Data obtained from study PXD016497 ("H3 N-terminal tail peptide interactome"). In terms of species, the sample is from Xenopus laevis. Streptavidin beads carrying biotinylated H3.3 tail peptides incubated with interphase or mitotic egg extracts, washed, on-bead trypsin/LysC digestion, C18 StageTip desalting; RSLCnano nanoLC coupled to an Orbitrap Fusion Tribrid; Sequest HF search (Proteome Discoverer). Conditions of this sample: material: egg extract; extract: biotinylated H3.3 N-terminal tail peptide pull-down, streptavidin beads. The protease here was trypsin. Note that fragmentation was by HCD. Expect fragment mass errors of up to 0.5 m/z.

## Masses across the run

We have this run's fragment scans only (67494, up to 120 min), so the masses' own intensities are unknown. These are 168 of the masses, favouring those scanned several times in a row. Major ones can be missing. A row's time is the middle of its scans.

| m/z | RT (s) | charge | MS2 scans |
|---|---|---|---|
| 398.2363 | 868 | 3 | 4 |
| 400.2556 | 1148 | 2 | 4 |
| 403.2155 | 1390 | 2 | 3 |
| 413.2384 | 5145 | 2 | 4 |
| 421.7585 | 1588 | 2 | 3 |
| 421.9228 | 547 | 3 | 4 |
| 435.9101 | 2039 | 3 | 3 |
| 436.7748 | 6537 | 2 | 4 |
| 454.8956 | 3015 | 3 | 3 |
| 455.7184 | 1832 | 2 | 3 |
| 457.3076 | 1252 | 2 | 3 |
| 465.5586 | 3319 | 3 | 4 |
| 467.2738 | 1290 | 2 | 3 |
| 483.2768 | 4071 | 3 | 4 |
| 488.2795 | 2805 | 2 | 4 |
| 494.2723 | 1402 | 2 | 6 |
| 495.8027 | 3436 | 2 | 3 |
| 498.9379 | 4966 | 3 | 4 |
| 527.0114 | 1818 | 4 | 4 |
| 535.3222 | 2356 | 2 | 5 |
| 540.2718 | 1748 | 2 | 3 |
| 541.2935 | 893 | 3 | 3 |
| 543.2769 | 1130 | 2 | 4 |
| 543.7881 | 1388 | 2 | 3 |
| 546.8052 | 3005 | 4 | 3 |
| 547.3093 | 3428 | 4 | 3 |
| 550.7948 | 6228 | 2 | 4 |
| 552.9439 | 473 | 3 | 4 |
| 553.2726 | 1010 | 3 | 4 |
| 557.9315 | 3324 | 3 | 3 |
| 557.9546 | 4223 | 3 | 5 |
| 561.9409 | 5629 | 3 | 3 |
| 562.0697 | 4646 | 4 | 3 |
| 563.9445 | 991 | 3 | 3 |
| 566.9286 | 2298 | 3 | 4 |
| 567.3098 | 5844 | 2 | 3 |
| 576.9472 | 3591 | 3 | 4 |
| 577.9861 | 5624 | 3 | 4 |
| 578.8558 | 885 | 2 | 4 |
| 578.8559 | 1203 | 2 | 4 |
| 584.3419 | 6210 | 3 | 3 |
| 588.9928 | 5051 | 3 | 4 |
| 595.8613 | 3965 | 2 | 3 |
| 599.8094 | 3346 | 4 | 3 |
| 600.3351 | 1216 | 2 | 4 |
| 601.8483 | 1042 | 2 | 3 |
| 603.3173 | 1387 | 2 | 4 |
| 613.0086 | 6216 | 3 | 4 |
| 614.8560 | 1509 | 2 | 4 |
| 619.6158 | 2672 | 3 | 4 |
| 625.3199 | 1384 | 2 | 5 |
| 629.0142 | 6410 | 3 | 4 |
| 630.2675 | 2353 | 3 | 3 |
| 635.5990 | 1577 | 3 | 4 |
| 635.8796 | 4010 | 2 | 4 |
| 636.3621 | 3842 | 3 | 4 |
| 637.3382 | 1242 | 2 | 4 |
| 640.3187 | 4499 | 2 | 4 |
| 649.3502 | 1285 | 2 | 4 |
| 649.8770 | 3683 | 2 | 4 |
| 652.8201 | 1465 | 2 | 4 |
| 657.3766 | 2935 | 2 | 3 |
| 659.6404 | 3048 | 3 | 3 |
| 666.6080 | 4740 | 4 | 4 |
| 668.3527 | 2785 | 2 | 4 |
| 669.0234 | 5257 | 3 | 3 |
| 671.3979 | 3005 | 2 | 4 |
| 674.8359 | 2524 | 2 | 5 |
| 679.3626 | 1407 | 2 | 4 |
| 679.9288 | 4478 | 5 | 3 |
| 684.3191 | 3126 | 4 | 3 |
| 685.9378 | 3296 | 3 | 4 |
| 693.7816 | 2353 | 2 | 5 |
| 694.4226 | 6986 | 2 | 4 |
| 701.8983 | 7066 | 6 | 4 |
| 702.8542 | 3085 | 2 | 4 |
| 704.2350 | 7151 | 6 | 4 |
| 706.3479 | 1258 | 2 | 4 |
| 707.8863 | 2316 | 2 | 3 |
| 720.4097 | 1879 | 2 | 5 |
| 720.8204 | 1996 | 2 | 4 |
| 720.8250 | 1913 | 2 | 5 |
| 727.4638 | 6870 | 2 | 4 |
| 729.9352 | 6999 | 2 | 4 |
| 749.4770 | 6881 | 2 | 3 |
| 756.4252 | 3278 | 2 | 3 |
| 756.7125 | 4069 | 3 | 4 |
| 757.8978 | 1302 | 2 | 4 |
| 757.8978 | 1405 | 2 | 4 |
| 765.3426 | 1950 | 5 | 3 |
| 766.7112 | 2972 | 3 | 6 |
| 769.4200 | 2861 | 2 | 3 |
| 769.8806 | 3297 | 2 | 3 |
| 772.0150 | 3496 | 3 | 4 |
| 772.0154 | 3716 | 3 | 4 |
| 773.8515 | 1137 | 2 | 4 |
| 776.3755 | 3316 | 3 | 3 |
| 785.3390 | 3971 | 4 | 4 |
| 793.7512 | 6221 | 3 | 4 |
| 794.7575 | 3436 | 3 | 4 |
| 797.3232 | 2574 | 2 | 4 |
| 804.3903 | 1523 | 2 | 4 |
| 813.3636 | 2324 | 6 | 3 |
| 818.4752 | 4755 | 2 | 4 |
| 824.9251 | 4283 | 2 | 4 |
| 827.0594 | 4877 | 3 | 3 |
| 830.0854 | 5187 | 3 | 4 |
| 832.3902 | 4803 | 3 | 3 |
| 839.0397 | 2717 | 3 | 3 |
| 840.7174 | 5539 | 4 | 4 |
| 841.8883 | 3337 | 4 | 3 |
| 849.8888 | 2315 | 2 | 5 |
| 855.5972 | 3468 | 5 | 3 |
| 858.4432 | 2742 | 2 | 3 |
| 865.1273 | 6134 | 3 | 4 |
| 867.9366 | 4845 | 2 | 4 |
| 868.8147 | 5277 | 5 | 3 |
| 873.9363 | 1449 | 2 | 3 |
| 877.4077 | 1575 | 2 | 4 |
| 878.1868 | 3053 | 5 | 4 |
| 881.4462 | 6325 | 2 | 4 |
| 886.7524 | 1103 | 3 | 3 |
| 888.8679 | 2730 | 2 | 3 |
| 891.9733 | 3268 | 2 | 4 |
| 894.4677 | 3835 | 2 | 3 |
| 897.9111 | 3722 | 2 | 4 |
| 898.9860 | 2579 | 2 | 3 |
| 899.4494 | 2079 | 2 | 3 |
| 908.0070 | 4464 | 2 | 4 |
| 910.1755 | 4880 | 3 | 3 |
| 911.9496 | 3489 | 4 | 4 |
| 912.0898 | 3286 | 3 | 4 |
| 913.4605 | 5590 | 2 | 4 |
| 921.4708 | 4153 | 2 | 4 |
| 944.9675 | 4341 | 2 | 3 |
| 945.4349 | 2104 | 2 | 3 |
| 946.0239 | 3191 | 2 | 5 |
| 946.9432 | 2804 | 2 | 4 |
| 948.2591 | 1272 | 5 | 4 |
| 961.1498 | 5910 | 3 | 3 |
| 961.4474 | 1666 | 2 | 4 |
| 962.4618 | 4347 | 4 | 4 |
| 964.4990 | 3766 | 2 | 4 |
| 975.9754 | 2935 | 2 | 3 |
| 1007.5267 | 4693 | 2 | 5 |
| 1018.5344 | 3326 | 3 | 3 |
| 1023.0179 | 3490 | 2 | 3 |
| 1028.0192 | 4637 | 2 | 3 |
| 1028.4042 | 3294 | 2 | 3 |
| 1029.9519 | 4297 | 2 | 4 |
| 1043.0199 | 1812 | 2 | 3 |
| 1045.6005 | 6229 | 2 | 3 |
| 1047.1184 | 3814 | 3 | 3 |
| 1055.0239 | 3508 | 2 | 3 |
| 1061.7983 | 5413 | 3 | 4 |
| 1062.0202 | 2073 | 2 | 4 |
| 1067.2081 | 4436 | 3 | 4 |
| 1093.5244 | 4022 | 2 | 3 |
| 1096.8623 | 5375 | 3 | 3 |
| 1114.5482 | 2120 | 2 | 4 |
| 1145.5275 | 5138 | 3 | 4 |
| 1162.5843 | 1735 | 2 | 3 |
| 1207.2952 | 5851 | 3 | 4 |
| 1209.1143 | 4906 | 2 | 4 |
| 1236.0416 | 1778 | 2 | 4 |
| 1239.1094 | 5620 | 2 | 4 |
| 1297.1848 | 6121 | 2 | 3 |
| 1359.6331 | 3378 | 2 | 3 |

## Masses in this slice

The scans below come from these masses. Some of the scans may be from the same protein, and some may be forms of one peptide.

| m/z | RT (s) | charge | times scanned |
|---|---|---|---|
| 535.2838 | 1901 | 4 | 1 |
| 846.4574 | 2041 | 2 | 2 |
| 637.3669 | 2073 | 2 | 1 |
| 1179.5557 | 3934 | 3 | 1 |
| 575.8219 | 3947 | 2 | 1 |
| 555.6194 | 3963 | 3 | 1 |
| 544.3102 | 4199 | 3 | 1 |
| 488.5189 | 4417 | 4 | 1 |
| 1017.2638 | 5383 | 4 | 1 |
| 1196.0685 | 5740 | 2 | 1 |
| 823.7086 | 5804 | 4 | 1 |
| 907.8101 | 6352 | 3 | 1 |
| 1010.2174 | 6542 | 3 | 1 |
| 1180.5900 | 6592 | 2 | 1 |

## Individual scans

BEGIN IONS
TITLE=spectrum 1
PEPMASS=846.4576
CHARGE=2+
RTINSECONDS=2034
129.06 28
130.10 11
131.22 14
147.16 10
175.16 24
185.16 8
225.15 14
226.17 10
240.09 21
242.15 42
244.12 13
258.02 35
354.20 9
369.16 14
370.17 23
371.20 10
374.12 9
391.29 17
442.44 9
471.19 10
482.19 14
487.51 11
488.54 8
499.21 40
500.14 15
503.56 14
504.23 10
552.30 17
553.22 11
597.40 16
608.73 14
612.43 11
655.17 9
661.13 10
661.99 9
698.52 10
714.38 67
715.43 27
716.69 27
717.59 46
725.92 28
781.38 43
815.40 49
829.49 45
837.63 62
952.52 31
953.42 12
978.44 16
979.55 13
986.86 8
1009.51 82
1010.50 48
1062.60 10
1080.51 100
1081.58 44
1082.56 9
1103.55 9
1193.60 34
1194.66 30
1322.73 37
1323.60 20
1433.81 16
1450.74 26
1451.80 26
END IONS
Peptide candidates:
1. IQQEIAGHTPLLSER [99%]
Interpreted peaks: y1+ = 175.16; y3+ = 391.29; y4+ = 504.23; y6+ = 714.38; y7+ = 815.40; y8+ = 952.52; y9+ = 1009.51; y10+ = 1080.51; y11+ = 1193.60; y11++ = 597.40; y12+ = 1322.73; y13+ = 1450.74; y13++ = 725.92; b2+ = 242.15; b3+ = 370.17; b4+ = 499.21; b5+ = 612.43; b9+ = 978.44; y3-NH3+ = 374.12; b2-NH3+ = 225.15; b4-NH3+ = 482.19; a4+ = 471.19; parent-H2O++ = 837.63; b4+ 13C = 500.14; y6+ 13C = 715.43; y8+ 13C = 953.42; y9+ 13C = 1010.50; y10+ 13C = 1081.58; y11+ 13C = 1194.66; y12+ 13C = 1323.60; y13+ 13C = 1451.80

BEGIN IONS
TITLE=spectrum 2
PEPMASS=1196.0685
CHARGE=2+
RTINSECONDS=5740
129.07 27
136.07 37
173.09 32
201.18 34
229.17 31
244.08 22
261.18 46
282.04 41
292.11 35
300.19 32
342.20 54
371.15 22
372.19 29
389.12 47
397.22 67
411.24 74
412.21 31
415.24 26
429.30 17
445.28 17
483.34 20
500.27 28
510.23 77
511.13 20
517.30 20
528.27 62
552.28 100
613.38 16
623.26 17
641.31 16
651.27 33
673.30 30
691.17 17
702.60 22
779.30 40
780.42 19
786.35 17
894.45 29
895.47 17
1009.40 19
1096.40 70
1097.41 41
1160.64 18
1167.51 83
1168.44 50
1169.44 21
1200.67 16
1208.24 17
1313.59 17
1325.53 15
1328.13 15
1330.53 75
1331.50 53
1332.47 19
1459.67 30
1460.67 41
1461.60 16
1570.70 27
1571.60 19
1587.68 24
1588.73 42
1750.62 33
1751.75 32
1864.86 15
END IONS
Peptide candidates:
1. LDLSVLYQEYASDDQVYQNK [99%]
Interpreted peaks: y2+ = 261.18; y3+ = 389.12; y4+ = 552.28; y5+ = 651.27; y6+ = 779.30; y7+ = 894.45; y8+ = 1009.40; y9+ = 1096.40; y10+ = 1167.51; y11+ = 1330.53; y12+ = 1459.67; y13+ = 1587.68; y14+ = 1750.62; b2+ = 229.17; b3+ = 342.20; b4+ = 429.30; b5+ = 528.27; b6+ = 641.31; y1-H2O+ = 129.07; y2-NH3+ = 244.08; y3-H2O+ = 371.15; y3-NH3+ = 372.19; y11-NH3+ = 1313.59; y13-NH3+ = 1570.70; b4-H2O+ = 411.24; b5-H2O+ = 510.23; b6-H2O+ = 623.26; b7-H2O+ = 786.35; a2+ = 201.18; a5+ = 500.27; a6+ = 613.38; imm(Y) = 136.07; b5-H2O+ 13C = 511.13; y6+ 13C = 780.42; y7+ 13C = 895.47; y9+ 13C = 1097.41; y10+ 13C = 1168.44; y11+ 13C = 1331.50; y13-NH3+ 13C = 1571.60; y14+ 13C = 1751.75

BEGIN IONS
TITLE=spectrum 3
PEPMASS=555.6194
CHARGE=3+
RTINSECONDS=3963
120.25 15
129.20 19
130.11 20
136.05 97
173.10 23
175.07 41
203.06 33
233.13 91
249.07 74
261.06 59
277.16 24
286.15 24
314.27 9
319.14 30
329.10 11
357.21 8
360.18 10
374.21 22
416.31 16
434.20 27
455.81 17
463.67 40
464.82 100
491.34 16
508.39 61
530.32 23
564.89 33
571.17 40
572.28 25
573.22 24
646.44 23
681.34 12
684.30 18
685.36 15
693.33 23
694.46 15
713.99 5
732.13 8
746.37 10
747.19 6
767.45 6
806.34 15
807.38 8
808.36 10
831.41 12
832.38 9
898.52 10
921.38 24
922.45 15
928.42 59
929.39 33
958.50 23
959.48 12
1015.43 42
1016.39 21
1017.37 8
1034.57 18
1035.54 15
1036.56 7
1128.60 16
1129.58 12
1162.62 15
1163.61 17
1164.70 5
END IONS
Peptide candidates:
1. LYPYLSPFLHDSGR [99%]
Interpreted peaks: y1+ = 175.07; y3+ = 319.14; y4+ = 434.20; y5+ = 571.17; y5++ = 286.15; y6+ = 684.30; y7+ = 831.41; y7++ = 416.31; y8+ = 928.42; y8++ = 464.82; y9+ = 1015.43; y9++ = 508.39; y10+ = 1128.60; y10++ = 564.89; y11++ = 646.44; y12+++ = 463.67; b2+ = 277.16; b3+ = 374.21; b8++ = 491.34; y8-H2O++ = 455.81; y13-H2O++ = 767.45; b3-NH3+ = 357.21; a2+ = 249.07; imm(Y) = 136.05; y8+ 13C = 929.39; y9+ 13C = 1016.39; y10+ 13C = 1129.58

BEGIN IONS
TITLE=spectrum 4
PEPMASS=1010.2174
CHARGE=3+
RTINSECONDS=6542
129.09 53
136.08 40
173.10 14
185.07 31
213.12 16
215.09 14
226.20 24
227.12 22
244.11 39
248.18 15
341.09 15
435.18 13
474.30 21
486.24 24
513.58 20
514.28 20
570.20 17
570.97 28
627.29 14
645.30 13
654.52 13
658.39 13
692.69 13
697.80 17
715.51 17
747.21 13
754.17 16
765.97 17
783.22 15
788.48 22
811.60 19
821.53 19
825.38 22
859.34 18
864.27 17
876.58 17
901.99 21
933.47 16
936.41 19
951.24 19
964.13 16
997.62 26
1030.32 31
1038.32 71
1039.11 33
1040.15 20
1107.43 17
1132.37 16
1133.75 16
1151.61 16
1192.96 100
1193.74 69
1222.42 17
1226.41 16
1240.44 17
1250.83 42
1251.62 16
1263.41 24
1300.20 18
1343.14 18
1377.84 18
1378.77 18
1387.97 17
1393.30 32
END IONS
Peptide candidates: unidentified

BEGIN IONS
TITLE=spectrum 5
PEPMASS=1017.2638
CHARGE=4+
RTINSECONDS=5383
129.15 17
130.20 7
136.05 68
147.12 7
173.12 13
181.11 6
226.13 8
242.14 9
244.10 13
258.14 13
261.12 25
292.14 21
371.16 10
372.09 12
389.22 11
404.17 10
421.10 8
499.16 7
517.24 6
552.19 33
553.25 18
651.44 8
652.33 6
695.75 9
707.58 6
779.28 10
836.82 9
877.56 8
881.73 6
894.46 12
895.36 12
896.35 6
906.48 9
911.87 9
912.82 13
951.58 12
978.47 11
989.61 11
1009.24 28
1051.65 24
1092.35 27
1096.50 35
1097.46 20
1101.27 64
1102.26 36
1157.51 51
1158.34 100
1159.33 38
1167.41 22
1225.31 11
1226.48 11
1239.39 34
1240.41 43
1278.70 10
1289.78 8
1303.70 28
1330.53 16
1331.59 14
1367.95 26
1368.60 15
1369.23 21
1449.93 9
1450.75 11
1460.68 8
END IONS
Peptide candidates:
1. IQQEIAGHTPLLSERLDLSVLYQEYASDDQVYQNK via the M+2 peak [98%]
Interpreted peaks: y1+ = 147.12; y2+ = 261.12; y3+ = 389.22; y4+ = 552.19; y6+ = 779.28; y7+ = 894.46; y9+ = 1096.50; y10+ = 1167.41; y11+ = 1330.53; b2+ = 242.14; b4+ = 499.16; b9+ = 978.47; b17++ = 951.58; b19++ = 1051.65; b20++ = 1101.27; b21++ = 1157.51; b22++ = 1239.39; b23++ = 1303.70; b24++ = 1367.95; y2-NH3+ = 244.10; y3-H2O+ = 371.16; y3-NH3+ = 372.09; b12++ or y5+ = 651.44; imm(Y) = 136.05; y9+ 13C = 1097.46; y11+ 13C = 1331.59

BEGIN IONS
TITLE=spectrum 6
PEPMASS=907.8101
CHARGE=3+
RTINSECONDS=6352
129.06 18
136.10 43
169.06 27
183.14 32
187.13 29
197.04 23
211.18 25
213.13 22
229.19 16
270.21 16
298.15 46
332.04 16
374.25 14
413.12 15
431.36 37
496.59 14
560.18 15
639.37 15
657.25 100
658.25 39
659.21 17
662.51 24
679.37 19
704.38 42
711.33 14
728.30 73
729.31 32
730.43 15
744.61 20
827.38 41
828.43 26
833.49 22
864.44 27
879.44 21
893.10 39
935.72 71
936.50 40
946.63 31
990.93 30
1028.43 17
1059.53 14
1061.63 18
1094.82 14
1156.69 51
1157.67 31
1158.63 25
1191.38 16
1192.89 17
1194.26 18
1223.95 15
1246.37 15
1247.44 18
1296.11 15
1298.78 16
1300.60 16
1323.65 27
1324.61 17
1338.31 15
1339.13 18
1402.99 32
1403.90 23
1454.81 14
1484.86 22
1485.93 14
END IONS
Peptide candidates:
1. HTVEVLSLLSDEVETELVAPGENLK [90%]
Interpreted peaks: y3+ = 374.25; y5+ = 560.18; y6+ = 657.25; y7+ = 728.30; y8+ = 827.38; y22++ = 1192.89; b6+ = 679.37; b8+ = 879.44; b9++ = 496.59; b12+ = 1323.65; b12++ = 662.51; y1-H2O+ = 129.06; y6-H2O+ = 639.37; y7-NH3+ = 711.33; b10-H2O+ = 1061.63; a2+ = 211.18; y6+ 13C = 658.25; y7+ 13C = 729.31; y8+ 13C = 828.43; b12+ 13C = 1324.61

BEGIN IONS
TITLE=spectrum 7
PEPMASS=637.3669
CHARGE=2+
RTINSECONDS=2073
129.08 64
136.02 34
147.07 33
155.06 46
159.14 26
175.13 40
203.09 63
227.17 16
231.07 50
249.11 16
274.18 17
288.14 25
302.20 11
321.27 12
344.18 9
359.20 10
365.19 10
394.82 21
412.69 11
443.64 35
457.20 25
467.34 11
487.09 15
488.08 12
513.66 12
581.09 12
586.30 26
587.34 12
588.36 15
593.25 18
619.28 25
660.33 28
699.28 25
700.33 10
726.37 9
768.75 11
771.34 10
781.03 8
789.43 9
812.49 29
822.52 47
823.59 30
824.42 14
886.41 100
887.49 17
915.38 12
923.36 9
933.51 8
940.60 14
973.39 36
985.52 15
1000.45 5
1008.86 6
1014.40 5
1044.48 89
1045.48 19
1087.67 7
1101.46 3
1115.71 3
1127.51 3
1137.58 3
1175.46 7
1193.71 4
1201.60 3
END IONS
Peptide candidates:
1. KMVQSNTPLKK [25%]
Interpreted peaks: y1+ = 147.07; y5+ = 586.30; y8+ = 915.38; y9+ = 1014.40; b3+ = 359.20; b4+ = 487.09; b7+ = 789.43; b8+ = 886.41; b8++ = 443.64; y1-H2O+ = 129.08; y4-H2O+ = 467.34; b7-H2O+ = 771.34; a6+ = 660.33; y5+ 13C = 587.34; b8+ 13C = 887.49

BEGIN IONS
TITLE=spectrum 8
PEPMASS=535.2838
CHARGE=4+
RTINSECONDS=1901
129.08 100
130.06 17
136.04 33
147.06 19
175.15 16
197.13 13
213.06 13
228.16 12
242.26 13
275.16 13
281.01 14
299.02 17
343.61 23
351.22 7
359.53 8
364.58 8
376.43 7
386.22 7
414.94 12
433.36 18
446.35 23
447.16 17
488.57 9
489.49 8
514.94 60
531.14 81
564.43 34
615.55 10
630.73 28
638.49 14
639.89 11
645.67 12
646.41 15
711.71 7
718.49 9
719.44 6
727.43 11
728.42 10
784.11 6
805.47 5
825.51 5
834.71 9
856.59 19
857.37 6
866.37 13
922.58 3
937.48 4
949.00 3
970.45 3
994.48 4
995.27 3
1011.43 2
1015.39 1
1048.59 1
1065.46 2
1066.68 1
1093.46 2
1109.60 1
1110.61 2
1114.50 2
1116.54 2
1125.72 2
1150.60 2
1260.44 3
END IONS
Peptide candidates:
1. QLGKEEYYVHYIGLNRR [99%]
Interpreted peaks: y1+ = 175.15; y7++ = 446.35; y8++ = 514.94; y9++ = 564.43; y11++ = 727.43; y13++ = 856.59; y15++ = 949.00; b2+ = 242.26; b3+ = 299.02; b8+ = 1011.43; b9+ = 1110.61; b8-NH3+ = 994.48; b9-NH3+ = 1093.46; y8+++ or b6++ = 343.61; y5+ or b10-H2O++ = 615.55; parent-H2O++++ = 531.14; imm(Y) = 136.04

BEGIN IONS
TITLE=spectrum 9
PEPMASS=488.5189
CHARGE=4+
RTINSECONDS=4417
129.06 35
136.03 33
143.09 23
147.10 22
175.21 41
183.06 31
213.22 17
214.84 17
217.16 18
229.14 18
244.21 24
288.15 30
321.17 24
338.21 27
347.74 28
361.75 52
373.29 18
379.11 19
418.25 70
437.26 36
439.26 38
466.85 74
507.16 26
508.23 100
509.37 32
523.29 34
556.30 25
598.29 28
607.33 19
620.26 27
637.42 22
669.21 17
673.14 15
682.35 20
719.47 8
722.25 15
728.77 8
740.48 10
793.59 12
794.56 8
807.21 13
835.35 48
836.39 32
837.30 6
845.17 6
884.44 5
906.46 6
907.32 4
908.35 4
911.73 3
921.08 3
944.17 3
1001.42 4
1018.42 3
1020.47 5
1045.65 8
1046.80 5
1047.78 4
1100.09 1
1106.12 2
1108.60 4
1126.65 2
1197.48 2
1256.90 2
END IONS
Peptide candidates:
1. HVSHNFLPILDAVAVYR [99%]
Interpreted peaks: y1+ = 175.21; y2+ = 338.21; y3+ = 437.26; y4+ = 508.23; y5+ = 607.33; y7+ = 793.59; y8+ = 906.46; b5++ = 288.15; b6+ = 722.25; b6++ = 361.75; b7+ = 835.35; b7++ = 418.25; b8++ = 466.85; b9+ = 1045.65; b9++ = 523.29; b11++ = 637.42; b12++ = 673.14; y2-NH3+ = 321.17; imm(Y) = 136.03; y4+ 13C = 509.37; y7+ 13C = 794.56; b7+ 13C = 836.39; y8+ 13C = 907.32; b9+ 13C = 1046.80

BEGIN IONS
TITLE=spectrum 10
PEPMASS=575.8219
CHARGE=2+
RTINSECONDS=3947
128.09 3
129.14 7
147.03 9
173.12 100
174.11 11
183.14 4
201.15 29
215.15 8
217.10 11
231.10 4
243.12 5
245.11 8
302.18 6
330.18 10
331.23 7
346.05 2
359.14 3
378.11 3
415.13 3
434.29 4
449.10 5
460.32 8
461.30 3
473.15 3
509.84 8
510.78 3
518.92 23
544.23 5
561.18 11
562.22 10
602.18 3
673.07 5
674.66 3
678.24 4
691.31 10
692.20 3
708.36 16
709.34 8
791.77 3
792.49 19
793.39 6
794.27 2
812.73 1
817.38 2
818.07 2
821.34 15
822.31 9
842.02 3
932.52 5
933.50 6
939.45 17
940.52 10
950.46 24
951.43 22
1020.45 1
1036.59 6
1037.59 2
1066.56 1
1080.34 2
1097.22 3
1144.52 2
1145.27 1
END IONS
Peptide candidates:
1. SIELFTEAIK [99%]
Interpreted peaks: y1+ = 147.03; y3+ = 331.23; y4+ = 460.32; y5+ = 561.18; y6+ = 708.36; y7+ = 821.34; y8+ = 950.46; b2+ = 201.15; b3+ = 330.18; b6+ = 691.31; y1-H2O+ = 129.14; y2-NH3+ = 243.12; y5-NH3+ = 544.23; y8-H2O+ = 932.52; y8-NH3+ = 933.50; b2-H2O+ = 183.14; a2+ = 173.12; a3+ = 302.18; a4+ = 415.13; y4+ 13C = 461.30; b6+ 13C = 692.20; y6+ 13C = 709.34; y7+ 13C = 822.31

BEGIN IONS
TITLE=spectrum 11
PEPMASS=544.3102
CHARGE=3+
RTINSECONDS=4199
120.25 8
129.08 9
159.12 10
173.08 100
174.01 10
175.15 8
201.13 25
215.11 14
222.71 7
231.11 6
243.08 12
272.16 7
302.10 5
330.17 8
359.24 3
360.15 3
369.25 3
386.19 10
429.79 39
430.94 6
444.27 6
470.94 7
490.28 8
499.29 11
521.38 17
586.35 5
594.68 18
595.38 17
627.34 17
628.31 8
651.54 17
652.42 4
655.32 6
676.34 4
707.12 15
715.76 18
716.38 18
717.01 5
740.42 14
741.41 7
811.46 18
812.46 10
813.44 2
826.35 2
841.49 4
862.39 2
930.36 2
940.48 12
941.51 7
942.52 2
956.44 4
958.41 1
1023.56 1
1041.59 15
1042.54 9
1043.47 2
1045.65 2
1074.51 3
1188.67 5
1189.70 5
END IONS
Compared with scan 10, this peptide measures about 480.28 Da heavier. Shared peaks include scan 10's b2+ and b3+. Moved by the same mass: that scan's y1+ to 627.34 (y5+ here), y3+ to 811.46 (y7+ here), y4+ to 940.48 (y8+ here), y5+ to 1041.59 (y9+ here), y6+ to 1188.67 (y10+ here).
Peptide candidates:
1. SIELFTEAIKLNPR [99%]
Interpreted peaks: y2+ = 272.16; y3+ = 386.19; y4+ = 499.29; y5+ = 627.34; y6+ = 740.42; y7+ = 811.46; y8+ = 940.48; y8++ = 470.94; y9+ = 1041.59; y9++ = 521.38; y10+ = 1188.67; y10++ = 594.68; y11++ = 651.54; y12++ = 716.38; b2+ = 201.13; b3+ = 330.17; y3-NH3+ = 369.25; y9-H2O+ = 1023.56; a2+ = 173.08; a3+ = 302.10; imm(F) = 120.25; y5+ 13C = 628.31; y6+ 13C = 741.41; y7+ 13C = 812.46; y8+ 13C = 941.51; y9+ 13C = 1042.54

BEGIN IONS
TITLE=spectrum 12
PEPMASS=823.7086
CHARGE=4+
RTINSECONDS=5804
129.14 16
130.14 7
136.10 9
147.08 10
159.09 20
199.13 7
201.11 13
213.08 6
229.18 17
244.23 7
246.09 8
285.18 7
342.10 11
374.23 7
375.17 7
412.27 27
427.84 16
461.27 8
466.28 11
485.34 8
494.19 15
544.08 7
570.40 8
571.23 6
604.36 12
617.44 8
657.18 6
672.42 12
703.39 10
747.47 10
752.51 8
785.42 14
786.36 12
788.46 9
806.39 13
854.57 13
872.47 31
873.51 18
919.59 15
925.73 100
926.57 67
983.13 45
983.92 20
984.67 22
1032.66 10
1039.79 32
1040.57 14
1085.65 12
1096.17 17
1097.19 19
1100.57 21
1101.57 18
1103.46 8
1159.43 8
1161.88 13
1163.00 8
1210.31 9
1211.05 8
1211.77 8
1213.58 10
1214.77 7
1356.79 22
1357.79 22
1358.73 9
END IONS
Peptide candidates:
1. KAIVPYLSPMLLDPSTAHPNLILSDGLTSVK via the M+1 peak [99%]
Interpreted peaks: y1+ = 147.08; y2+ = 246.09; y6+ = 604.36; y8+ = 806.39; y9+ = 919.59; y10+ = 1032.66; y13+ = 1356.79; y14++ = 747.47; y18++ = 925.73; y18+++ = 617.44; y19++ = 983.13; y20++ = 1039.79; y21++ = 1096.17; y22++ = 1161.88; y23++ = 1210.31; b4+ = 412.27; b6+ = 672.42; b7+ = 785.42; b8+ = 872.47; b9++ = 485.34; b10+ = 1100.57; b11+ = 1213.58; y1-H2O+ = 129.14; y2-NH3+ = 229.18; y8-H2O+ = 788.46; b8-H2O+ = 854.57; a3+ = 285.18; imm(Y) = 136.10; b8+ 13C = 873.51; b10+ 13C = 1101.57; b11+ 13C = 1214.77; y13+ 13C = 1357.79

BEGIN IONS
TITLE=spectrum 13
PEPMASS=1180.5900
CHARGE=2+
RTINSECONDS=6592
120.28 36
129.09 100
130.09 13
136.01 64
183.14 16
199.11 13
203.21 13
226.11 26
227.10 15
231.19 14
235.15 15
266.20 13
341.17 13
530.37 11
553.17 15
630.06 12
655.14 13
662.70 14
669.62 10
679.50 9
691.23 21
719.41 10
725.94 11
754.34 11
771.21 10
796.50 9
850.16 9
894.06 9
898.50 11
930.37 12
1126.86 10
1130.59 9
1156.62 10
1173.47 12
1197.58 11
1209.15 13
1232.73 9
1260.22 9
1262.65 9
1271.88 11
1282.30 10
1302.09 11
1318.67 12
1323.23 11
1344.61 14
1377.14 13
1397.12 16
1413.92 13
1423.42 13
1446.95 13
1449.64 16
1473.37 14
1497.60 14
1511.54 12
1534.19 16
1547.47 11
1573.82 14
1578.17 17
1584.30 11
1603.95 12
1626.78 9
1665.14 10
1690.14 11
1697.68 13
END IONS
Peptide candidates: not identified

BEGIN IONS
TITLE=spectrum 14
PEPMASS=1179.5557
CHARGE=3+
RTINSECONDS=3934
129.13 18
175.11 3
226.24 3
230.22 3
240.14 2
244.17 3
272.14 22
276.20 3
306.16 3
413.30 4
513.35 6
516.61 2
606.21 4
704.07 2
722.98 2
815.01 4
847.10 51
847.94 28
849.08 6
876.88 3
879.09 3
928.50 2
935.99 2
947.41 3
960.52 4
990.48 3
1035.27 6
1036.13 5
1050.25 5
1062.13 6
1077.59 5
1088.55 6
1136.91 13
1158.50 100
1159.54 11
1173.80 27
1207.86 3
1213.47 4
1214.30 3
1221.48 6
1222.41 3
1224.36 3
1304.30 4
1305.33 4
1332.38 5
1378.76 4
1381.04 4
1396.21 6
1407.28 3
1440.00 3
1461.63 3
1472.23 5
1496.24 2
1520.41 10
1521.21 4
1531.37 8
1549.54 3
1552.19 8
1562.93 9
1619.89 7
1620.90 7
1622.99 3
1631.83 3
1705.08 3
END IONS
Peptide candidates: not identified

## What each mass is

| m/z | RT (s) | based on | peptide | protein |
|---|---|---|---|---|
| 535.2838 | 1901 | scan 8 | QLGKEEYYVHYIGLNRR | Uncharacterized protein (A0A974CWL8) |
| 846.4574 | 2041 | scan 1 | IQQEIAGHTPLLSER | otub1.L |
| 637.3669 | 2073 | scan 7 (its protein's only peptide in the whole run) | KMVQSNTPLKK (only a guess) | Uncharacterized protein (A0A974H0Q7), if the peptide is right (rests on one peptide) |
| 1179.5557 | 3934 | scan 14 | unknown | - |
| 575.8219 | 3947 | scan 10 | SIELFTEAIK | STI1 domain-containing protein (A0A974D4C8) |
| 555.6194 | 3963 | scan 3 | LYPYLSPFLHDSGR | Uncharacterized protein (A0A974CWL8) |
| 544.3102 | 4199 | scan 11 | SIELFTEAIKLNPR | STI1 domain-containing protein (A0A974D4C8) |
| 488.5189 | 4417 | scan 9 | HVSHNFLPILDAVAVYR | Uncharacterized protein (A0A974CWL8) |
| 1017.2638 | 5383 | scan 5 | IQQEIAGHTPLLSERLDLSVLYQEYASDDQVYQNK via the M+2 peak | otub1.L |
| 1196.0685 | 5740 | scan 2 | LDLSVLYQEYASDDQVYQNK | otub1.L |
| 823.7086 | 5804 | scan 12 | KAIVPYLSPMLLDPSTAHPNLILSDGLTSVK via the M+1 peak | Uncharacterized protein (A0A974CWL8) |
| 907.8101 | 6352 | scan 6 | HTVEVLSLLSDEVETELVAPGENLK | a variant or close relative of SUP35 |
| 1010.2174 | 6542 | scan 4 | unknown | - |
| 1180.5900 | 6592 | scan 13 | unknown | - |

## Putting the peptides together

- Scans 1, 2 and 5: 3 peptides of Ubiquitin thioesterase (otub1.L, Q3B8F2). These scans cover residues 33-67 of its 268 residues.
- Scans 3, 8, 9 and 12: 4 peptides of Uncharacterized protein (XELAEV_18028159mg, A0A974CWL8). These scans cover residues 77-93, 284-300, 458-488 and 618-631 of its 641 residues.
- Scans 10 and 11: 2 peptides of STI1 domain-containing protein (XELAEV_18023555mg, A0A974D4C8). These scans cover residues 131-144 of its 376 residues.